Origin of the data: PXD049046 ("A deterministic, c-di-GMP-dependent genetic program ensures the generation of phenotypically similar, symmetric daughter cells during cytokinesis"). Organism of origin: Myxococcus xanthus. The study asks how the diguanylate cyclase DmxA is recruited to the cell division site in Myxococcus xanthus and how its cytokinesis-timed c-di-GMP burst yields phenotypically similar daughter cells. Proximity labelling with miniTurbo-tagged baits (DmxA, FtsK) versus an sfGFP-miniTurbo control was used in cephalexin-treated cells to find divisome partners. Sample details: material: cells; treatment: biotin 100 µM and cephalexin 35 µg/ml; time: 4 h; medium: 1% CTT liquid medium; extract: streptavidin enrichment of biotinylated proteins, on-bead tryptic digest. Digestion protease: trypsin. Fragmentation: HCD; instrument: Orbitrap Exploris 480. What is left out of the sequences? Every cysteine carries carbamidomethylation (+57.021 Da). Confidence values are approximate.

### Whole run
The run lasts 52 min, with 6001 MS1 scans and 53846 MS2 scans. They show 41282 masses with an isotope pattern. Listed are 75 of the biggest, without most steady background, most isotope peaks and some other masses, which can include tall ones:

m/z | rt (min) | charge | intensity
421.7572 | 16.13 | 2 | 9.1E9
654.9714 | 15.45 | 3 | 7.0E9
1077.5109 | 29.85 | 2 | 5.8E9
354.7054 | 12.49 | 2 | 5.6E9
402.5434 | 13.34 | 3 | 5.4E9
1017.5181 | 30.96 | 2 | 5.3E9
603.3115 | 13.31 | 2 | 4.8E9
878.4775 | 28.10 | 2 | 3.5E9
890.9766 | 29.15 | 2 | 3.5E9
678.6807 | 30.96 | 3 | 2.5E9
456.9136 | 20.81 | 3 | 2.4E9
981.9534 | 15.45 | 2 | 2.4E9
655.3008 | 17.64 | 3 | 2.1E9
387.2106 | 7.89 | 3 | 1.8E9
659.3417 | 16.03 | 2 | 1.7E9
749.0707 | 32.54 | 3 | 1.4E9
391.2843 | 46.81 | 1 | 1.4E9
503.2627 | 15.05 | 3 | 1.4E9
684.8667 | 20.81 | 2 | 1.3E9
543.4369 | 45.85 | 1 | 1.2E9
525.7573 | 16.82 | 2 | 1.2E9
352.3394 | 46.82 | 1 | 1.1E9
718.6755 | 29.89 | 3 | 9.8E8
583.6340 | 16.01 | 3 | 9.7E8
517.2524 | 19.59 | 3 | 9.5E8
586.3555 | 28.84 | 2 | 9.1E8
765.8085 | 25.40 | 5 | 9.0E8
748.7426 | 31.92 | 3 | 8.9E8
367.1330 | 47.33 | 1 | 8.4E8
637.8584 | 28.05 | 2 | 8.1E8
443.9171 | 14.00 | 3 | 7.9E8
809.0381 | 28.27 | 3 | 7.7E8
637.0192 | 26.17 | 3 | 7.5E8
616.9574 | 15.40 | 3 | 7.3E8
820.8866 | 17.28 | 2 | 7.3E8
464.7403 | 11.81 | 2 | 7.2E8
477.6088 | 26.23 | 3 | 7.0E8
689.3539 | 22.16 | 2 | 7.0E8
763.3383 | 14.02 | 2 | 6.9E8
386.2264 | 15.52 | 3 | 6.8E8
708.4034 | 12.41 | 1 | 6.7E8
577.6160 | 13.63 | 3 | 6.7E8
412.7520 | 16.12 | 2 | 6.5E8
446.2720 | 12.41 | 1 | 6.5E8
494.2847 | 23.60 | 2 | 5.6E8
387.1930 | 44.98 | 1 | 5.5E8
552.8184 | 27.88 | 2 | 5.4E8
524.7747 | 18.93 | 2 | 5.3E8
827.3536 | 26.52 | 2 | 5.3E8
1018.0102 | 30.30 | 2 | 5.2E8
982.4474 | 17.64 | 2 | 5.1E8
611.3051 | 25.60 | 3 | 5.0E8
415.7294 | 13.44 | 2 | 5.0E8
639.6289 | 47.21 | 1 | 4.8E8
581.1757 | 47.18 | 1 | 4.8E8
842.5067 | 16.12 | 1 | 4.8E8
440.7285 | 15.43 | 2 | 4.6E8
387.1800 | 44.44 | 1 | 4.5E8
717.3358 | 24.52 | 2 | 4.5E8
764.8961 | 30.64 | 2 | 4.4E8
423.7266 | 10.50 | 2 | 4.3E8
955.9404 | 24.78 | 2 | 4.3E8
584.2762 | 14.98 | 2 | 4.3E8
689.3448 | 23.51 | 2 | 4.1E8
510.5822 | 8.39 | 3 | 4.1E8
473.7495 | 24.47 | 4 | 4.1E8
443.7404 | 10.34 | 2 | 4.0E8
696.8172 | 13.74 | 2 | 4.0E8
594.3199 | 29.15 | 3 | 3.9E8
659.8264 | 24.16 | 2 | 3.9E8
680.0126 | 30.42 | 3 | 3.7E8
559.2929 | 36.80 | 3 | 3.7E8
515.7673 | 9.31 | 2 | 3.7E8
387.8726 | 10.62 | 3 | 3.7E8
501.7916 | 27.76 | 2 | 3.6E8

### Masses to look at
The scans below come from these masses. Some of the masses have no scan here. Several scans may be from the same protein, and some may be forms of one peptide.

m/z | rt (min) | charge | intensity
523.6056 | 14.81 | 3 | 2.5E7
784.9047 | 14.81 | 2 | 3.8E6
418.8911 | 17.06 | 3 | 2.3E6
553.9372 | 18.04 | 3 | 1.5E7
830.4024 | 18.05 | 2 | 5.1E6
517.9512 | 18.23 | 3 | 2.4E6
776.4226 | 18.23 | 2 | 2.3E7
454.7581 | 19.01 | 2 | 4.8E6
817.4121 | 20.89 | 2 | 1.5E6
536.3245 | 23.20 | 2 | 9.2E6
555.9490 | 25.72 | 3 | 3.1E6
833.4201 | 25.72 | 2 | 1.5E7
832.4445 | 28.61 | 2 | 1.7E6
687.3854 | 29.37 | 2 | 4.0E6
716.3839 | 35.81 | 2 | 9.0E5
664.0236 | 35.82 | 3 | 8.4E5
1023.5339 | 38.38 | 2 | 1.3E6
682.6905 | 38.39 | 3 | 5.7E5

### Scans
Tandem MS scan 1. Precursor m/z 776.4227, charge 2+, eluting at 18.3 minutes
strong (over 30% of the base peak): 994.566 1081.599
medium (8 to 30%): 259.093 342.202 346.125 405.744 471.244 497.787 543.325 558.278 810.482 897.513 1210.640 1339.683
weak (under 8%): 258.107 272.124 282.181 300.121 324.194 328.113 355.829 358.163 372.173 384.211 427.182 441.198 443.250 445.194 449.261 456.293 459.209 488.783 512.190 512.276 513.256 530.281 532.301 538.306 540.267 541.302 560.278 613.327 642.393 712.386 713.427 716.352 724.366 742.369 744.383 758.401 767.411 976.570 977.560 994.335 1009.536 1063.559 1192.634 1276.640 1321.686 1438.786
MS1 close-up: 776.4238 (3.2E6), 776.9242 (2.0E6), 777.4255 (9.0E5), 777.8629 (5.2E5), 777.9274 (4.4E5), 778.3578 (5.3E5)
Match: IVEESPSPAVSPALR (99%)
Fragment matches:
259.093 int(EE)
272.124 int(SPS)
282.181 int(PAL)
324.194 b3-H2O
328.113 int(EES-H2O)
342.202 b3
346.125 int(EES)
358.163 int(VEE)
405.744 y8++
443.250 a4
445.194 int(VEES)
449.261 y9++
456.293 y4
471.244 b4
488.783 y10-H2O++
497.787 y10++
530.281 a5
532.301 y11-H2O++
540.267 b5-H2O
541.302 y11++
543.325 y5
558.278 b5
642.393 y6
713.427 y7
767.411 p-H2O++
810.482 y8
897.513 y9
994.566 y10
1081.599 y11
1192.634 y12-H2O
1210.640 y12
1339.683 y13

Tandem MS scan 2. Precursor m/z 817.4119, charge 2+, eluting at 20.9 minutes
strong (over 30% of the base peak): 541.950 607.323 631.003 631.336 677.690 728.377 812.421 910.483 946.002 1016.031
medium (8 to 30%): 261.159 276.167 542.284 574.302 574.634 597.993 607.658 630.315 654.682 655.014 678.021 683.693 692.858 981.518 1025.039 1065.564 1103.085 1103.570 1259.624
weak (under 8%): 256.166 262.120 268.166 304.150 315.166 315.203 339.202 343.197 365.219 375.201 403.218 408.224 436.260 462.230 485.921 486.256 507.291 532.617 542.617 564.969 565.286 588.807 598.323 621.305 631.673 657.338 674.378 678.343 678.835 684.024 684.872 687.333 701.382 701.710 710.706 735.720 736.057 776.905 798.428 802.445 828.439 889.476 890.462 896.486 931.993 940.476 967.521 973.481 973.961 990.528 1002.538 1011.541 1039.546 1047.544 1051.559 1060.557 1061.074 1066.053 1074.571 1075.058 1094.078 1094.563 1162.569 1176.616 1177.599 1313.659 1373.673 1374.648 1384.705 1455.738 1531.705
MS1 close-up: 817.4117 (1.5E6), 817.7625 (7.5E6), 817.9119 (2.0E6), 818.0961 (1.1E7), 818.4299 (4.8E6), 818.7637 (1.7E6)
Match: IFNPDGTSQVIADTR (90%)
Fragment matches:
261.159 b2
276.167 y2
375.201 b3
462.230 y4
621.305 y12-H2O++
630.315 y12++
674.378 y6
687.333 y13++
802.445 y7
889.476 y8
990.528 y9
1047.544 y10
1162.569 y11
1259.624 y12
1373.673 y13

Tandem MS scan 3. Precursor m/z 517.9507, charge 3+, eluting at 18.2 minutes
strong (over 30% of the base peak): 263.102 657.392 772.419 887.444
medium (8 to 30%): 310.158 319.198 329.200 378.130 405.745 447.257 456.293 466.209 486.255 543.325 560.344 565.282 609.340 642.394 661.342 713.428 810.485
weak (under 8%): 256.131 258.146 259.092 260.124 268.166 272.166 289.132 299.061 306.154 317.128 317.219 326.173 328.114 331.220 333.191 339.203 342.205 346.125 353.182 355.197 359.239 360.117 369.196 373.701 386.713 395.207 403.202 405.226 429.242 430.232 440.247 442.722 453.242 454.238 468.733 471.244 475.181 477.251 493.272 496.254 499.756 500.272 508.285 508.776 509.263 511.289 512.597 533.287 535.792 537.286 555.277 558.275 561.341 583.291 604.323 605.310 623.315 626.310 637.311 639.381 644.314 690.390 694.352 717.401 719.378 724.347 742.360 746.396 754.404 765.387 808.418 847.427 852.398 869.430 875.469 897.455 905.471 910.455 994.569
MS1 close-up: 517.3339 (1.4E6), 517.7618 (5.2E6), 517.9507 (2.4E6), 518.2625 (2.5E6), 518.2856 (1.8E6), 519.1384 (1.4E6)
Same neutral mass as scan 1, at another charge and at about the same time. The peaks in common include scan 1's b5, y4, y5, y6, y7, y8, y8++ and y10.
Match: IVEESPSPAVSPALR (99%)
Fragment matches:
272.166 y5++
342.205 b3
359.239 y3
405.745 y8++
456.293 y4
471.244 b4
543.325 y5
558.275 b5
637.311 b6-H2O
642.394 y6
661.342 y13-H2O++
713.428 y7
724.347 b7-H2O
742.360 b7
810.485 y8
910.455 b9
994.569 y10
Likely co-fragmented peptide: FDDPLQTAK [z=2] - b2 263.102, y3 319.198, b3 378.130, y4 447.257, b4 475.181, y6 657.392, y7 772.419, y8 887.444

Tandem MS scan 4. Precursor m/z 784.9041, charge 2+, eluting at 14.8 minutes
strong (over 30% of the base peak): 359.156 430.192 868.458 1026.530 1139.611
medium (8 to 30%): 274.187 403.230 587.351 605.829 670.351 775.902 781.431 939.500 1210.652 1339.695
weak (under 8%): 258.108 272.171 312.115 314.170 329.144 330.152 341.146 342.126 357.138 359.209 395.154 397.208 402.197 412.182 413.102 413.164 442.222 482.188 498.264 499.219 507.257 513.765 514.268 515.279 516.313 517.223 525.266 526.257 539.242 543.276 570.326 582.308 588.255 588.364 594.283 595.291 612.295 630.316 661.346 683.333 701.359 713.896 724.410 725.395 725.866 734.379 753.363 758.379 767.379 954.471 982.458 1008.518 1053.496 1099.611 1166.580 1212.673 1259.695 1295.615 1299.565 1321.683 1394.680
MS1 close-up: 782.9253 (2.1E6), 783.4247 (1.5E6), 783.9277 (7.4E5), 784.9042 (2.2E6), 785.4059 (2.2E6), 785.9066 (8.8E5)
Match: TQEAISASGHAIEVR (99%)
Fragment matches:
258.108 int(QE)
274.187 y2
314.170 int(EAI)
329.144 int(QEA)
341.146 b3-H2O
342.126 b3-NH3
359.156 b3
402.197 a4
403.230 y3
412.182 b4-H2O
413.164 b4-NH3
430.192 b4
513.765 y10++
515.279 a5
516.313 y4
525.266 b5-H2O
543.276 b5
570.326 y5-NH3
587.351 y5
605.829 y12++
612.295 b6-H2O
661.346 y13-H2O++
670.351 y13++
683.333 b7-H2O
724.410 y6
725.866 y14-NH3++
734.379 y14++
775.902 p-H2O++
781.431 y7
868.458 y8
939.500 y9
982.458 b10
1008.518 y10-H2O
1026.530 y10
1053.496 b11
1139.611 y11
1166.580 b12
1210.652 y12
1295.615 b13
1321.683 y13-H2O
1339.695 y13
1394.680 b14

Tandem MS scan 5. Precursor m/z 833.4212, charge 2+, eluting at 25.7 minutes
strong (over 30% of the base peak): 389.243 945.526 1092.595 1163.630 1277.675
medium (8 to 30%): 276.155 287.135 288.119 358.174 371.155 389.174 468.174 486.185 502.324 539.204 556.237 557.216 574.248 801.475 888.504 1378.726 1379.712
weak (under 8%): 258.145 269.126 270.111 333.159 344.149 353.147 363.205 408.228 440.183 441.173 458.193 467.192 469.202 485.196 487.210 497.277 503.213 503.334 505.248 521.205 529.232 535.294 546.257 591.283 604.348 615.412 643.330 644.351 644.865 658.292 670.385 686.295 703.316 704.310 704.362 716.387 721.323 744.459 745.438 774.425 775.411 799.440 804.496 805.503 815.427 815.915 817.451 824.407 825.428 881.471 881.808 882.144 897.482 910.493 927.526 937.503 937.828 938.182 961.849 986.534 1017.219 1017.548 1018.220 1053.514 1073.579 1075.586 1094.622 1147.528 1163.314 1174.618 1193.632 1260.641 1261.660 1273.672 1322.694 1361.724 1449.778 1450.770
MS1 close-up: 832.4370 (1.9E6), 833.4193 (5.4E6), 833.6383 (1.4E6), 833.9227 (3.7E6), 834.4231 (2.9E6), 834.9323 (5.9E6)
Match: SEATNAFGSGELILEK (99%)
Fragment matches:
258.145 y2-H2O
269.126 int(ATN-H2O)
270.111 b3-H2O
276.155 y2
287.135 int(ATN)
288.119 b3
333.159 int(NAF)
358.174 int(ATNA)
371.155 b4-H2O
389.174 b4
389.243 y3
485.196 b5-H2O
486.185 b5-NH3
502.324 y4
503.213 b5
546.257 a6
556.237 b6-H2O
557.216 b6-NH3
574.248 b6
615.412 y5
703.316 b7-H2O
716.387 y14-H2O++
721.323 b7
744.459 y6
801.475 y7
824.407 p-H2O++
888.504 y8
927.526 y9-H2O
945.526 y9
1075.586 y10-NH3
1092.595 y10
1163.630 y11
1260.641 y12-NH3
1277.675 y12
1378.726 y13
1449.778 y14
1450.770 y14 iso1

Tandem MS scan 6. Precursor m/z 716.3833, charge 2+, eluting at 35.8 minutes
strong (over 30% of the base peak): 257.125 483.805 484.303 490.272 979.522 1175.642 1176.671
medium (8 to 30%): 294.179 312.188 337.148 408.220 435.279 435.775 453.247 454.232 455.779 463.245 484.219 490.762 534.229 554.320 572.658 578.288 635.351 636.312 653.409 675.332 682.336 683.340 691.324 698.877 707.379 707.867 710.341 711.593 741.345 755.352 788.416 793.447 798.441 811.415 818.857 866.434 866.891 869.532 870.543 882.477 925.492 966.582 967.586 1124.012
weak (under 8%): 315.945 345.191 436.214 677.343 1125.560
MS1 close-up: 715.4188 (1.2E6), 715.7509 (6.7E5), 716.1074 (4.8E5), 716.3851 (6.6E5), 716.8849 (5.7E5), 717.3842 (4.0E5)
Match: QGAPVPAALDAFFK (90%)
Fragment matches:
257.125 b3
294.179 y2
337.148 b4-NH3
436.214 b5-NH3
453.247 b5
490.272 y9++
707.379 p-H2O++
707.867 p-NH3++
788.416 b9-NH3
882.477 y8
979.522 y9
1175.642 y11

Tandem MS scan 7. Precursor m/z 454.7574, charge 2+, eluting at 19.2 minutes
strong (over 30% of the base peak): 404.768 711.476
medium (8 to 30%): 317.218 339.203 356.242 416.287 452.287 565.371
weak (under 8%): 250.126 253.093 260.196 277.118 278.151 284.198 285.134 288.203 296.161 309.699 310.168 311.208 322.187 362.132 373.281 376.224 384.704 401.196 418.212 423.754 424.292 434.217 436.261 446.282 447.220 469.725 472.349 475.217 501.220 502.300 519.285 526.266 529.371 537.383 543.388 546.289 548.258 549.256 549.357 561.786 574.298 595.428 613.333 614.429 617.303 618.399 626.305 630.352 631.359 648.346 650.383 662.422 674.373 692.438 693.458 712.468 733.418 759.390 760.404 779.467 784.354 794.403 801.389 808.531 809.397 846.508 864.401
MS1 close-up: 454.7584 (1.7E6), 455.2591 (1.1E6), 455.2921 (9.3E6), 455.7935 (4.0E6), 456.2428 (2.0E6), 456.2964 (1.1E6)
Match: ESYLVIGK (90%)
Fragment matches:
317.218 y3
362.132 b3-H2O
416.287 y4
475.217 b4-H2O
529.371 y5
692.438 y6
779.467 y7
Likely co-fragmented peptide: TPPAAVLIK [z=2] - y2 260.196, b3 296.161, y3 373.281, y4 472.349, y5 543.388, b7 650.383, y7 711.476, y8 808.531

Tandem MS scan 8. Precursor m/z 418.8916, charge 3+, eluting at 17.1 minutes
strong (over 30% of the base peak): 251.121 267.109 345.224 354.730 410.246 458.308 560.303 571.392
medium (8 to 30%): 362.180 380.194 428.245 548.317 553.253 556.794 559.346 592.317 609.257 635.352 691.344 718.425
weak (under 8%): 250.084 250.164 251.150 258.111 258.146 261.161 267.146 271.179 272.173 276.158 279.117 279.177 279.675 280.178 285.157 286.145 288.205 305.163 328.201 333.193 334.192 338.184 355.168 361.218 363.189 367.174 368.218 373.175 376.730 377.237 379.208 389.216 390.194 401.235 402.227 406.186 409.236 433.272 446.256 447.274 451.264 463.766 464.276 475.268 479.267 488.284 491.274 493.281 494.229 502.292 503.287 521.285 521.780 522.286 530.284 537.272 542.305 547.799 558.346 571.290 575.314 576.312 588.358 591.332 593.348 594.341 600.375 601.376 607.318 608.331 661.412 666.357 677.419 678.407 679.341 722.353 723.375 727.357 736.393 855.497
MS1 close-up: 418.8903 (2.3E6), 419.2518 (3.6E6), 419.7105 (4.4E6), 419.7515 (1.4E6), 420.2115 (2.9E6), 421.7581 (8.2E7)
Match: AAADAHGLPLYR (90%)
Fragment matches:
338.184 y2
428.245 y7++
451.264 y3
463.766 y8++
521.285 y9++
547.799 y10-H2O++
548.317 y4
556.794 y10++
592.317 y11++
661.412 y5
718.425 y6
855.497 y7

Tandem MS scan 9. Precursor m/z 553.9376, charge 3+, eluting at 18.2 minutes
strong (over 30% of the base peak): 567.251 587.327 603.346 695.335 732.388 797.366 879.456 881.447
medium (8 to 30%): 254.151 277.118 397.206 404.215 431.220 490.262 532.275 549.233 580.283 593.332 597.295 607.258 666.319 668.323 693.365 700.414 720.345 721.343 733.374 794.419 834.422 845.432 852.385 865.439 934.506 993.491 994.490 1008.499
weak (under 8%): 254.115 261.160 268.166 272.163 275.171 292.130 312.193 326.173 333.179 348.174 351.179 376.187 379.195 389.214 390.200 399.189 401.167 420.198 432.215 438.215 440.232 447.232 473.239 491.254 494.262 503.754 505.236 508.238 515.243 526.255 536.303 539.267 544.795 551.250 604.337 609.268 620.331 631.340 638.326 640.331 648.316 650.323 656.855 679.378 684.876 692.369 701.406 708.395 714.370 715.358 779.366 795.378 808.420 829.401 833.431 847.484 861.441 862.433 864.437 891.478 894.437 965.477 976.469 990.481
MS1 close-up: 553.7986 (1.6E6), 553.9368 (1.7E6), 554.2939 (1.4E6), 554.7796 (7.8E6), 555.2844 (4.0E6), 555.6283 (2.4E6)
Match: HAAASEVEGLYQADAK (99%)
Fragment matches:
333.179 y3
348.174 y6++
351.179 b4
404.215 y4
420.198 b5-H2O
438.215 b5
515.243 y5-NH3
532.275 y5
549.233 b6-H2O
567.251 b6
638.326 a7
648.316 b7-H2O
666.319 b7
695.335 y6
795.378 b8
808.420 y7
852.385 b9
865.439 y8
965.477 b10
976.469 y9-H2O
994.490 y9
Likely co-fragmented peptide: EAAEPAVEPVP [z=2] - y3 312.193, b4 401.167, b7 668.323, y7 708.395, b8 797.366, b10 993.491

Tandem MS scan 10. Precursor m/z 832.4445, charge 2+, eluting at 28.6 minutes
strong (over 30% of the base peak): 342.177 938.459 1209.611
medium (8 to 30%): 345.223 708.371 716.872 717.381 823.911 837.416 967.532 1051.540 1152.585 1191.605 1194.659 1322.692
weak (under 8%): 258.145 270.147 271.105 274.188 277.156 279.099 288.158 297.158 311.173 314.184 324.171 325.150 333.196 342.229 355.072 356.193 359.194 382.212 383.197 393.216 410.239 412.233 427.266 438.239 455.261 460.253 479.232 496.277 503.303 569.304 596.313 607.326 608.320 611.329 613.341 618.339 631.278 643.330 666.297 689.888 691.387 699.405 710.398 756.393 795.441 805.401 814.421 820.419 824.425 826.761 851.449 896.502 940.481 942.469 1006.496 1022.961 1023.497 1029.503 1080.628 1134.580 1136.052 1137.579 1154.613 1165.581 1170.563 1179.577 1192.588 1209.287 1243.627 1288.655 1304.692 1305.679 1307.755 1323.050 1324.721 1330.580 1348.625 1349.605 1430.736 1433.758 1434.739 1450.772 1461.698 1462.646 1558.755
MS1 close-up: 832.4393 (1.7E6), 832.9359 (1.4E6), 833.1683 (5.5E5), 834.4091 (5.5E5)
Match: VNQIGTLTETFDAVR (90%)
Fragment matches:
274.188 y2
314.184 a3
324.171 b3-H2O
325.150 b3-NH3
342.177 b3
345.223 y3
356.193 int(NQI)
427.266 a4
438.239 b4-NH3
455.261 b4
460.253 y4
596.313 b6-NH3
607.326 y5
613.341 b6
708.371 y6
716.872 y13-H2O++
717.381 y13-NH3++
823.911 p-NH3++
837.416 y7
938.459 y8
1051.540 y9
1134.580 y10-H2O
1152.585 y10
1191.605 y11-H2O
1192.588 y11-NH3
1209.611 y11
1304.692 y12-H2O
1305.679 y12-NH3
1322.692 y12
1450.772 y13

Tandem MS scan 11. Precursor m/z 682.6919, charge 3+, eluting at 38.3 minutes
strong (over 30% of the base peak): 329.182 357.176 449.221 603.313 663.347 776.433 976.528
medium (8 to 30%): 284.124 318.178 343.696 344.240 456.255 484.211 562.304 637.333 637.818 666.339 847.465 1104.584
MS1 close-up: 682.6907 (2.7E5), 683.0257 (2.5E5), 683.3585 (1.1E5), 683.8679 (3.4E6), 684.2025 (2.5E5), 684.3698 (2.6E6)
Match: DAGLVFIGPEAEAITLMGNK (99%)
Fragment matches:
284.124 int(GPE)
318.178 y3
329.182 a4
357.176 b4
449.221 y4
562.304 y5
603.313 b6
637.333 y12++
663.347 y6
776.433 y7
847.465 y8
976.528 y9

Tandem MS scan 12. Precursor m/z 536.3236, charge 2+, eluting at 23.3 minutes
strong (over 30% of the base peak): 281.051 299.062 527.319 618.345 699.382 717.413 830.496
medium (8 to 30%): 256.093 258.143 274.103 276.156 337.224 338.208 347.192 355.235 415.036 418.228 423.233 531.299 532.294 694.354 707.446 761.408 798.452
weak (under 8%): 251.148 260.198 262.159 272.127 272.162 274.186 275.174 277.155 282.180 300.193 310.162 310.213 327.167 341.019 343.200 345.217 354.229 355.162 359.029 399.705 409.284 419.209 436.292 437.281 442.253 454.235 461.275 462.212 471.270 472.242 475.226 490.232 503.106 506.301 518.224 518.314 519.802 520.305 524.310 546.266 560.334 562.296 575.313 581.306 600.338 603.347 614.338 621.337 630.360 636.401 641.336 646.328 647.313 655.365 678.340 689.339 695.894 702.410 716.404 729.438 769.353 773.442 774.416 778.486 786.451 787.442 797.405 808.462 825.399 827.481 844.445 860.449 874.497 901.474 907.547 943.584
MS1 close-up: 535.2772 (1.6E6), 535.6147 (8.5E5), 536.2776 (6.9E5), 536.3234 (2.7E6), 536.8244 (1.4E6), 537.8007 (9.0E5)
Match: QLLVSLAAEK (99%)
Fragment matches:
258.143 y2-H2O
272.162 int(SLA)
276.156 y2
282.180 int(LVS-H2O)
300.193 int(LVS)
337.224 b3-H2O
338.208 b3-NH3
347.192 y3
355.235 b3
418.228 y4
436.292 b4-H2O
437.281 b4-NH3
524.310 b5-NH3
527.319 p-H2O++
600.338 y6-H2O
618.345 y6
636.401 b6-H2O
707.446 b7-H2O
717.413 y7
778.486 b8-H2O
830.496 y8
943.584 y9

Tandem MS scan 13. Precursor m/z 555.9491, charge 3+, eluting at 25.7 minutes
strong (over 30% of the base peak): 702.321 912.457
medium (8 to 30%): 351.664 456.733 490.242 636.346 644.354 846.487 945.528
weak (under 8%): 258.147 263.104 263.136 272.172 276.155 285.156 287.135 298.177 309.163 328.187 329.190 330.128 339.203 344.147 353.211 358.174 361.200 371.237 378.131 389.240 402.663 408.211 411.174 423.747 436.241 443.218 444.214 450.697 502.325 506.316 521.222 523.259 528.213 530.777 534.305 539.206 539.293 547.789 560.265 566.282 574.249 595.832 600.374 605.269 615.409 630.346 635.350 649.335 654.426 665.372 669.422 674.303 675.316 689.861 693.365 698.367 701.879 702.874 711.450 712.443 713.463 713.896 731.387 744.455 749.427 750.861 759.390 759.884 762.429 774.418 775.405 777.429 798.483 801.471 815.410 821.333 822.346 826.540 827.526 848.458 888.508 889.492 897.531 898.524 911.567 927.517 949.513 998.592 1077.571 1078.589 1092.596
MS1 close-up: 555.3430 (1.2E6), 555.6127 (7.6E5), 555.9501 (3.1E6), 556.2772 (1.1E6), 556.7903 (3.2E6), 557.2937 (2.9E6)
Same neutral mass as scan 5, in a different charge state and at about the same time. The peaks in common include that scan's y3, y4, y5, y6, y7, y8, y9 and y10.
Match: SEATNAFGSGELILEK (90%)
Fragment matches:
258.147 y2-H2O
276.155 y2
389.240 y3
436.241 y8-NH3++
502.325 y4
574.249 b6
615.409 y5
689.861 y13++
744.455 y6
801.471 y7
888.508 y8
927.517 y9-H2O
945.528 y9
1092.596 y10
Likely co-fragmented peptide: FDDPLQTAKDYVPR [z=3] - b2 263.104, y2 272.172, b3 378.131, y4 534.305, y5 649.335, y6 777.429, y8 949.513, y9 1077.571

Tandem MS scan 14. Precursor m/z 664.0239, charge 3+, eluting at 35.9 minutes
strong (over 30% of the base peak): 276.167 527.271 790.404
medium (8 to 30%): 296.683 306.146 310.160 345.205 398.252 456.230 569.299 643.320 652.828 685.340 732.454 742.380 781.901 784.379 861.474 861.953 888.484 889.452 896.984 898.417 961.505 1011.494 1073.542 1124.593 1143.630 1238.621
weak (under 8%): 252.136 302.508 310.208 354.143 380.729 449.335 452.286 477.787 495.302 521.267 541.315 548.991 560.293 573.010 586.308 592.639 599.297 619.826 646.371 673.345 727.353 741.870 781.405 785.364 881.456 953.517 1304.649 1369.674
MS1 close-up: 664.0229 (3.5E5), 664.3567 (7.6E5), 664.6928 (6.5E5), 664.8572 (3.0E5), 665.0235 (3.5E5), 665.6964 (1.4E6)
Match: TLPVPLMNILNGGAHADTR (99%)
Fragment matches:
276.167 y2
456.230 int(PLMN)
599.297 y5
619.826 y12++
685.340 y13++
727.353 y7
741.870 y14++
781.405 y15-H2O++
781.901 y15-NH3++
784.379 y8
790.404 y15++
888.484 y17++
898.417 y9
1011.494 y10
1124.593 y11
1238.621 y12
1369.674 y13

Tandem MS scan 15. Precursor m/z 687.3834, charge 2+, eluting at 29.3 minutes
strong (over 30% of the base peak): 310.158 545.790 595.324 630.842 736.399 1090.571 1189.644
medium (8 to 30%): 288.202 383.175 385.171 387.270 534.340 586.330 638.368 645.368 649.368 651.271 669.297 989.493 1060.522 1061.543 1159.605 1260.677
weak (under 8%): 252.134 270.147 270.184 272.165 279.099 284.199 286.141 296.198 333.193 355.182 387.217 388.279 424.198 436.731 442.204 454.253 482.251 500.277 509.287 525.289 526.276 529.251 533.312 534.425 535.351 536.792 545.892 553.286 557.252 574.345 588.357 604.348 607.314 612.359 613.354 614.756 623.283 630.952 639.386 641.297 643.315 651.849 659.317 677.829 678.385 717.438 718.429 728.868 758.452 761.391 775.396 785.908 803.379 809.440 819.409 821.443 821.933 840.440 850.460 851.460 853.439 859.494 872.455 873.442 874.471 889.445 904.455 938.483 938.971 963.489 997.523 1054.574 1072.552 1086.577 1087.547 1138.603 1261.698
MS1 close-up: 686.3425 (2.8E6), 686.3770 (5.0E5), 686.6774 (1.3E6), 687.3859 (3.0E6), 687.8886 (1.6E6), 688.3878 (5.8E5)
Match: LAVK[+226.0776]SDFVLR (90%)
Fragment matches:
284.199 b3
288.202 y2
387.270 y3
525.289 int(AVK[+226.0776])
534.340 y4
536.792 y7-H2O++
545.790 y7++
595.324 y8++
630.842 y9++
638.368 b4
649.368 y5
678.385 p-H2O++
736.399 y6
840.440 b6
1072.552 y7-H2O
1086.577 b8
1090.571 y7
1189.644 y8
1260.677 y9

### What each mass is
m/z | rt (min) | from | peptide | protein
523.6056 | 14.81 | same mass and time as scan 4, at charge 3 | TQEAISASGHAIEVR | accC
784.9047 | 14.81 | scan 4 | TQEAISASGHAIEVR | accC
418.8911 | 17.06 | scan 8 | AAADAHGLPLYR | eno
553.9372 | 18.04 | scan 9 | HAAASEVEGLYQADAK | accC
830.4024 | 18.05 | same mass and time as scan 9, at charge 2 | HAAASEVEGLYQADAK | accC
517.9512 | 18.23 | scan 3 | IVEESPSPAVSPALR | accC
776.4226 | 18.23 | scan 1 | IVEESPSPAVSPALR | accC
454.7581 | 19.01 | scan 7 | ESYLVIGK | accC
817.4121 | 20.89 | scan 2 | IFNPDGTSQVIADTR | MYXO-CTERM domain-containing protein (Q1D177)
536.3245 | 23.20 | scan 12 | QLLVSLAAEK | accC
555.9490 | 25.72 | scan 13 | SEATNAFGSGELILEK | accC
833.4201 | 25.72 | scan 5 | SEATNAFGSGELILEK | accC
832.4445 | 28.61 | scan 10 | VNQIGTLTETFDAVR | eno
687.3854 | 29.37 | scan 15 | LAVK[+226.0776]SDFVLR | RNA methyltransferase (A0A4Y6C6L2)
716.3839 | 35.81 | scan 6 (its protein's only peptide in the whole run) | QGAPVPAALDAFFK | non-specific serine/threonine protein kinase (A0A7Y4IL39) (rests on one peptide)
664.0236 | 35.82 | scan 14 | TLPVPLMNILNGGAHADTR | eno
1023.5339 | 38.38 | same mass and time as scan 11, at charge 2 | DAGLVFIGPEAEAITLMGNK | accC
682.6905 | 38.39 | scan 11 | DAGLVFIGPEAEAITLMGNK | accC

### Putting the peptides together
- Scans 1, 3, 4, 5, 7, 9, 11, 12 and 13: 7 peptides of Acetyl-CoA carboxylase, biotin carboxylase (accC, Q1DG58). These scans cover residues 60-67, 99-118, 188-203, 240-254, 326-340, 446-461 and 653-662 of its 664 residues.
- Scans 8, 10 and 14: 3 peptides of Enolase (eno, Q1D401). These scans cover residues 121-132, 141-159 and 340-354 of its 432 residues.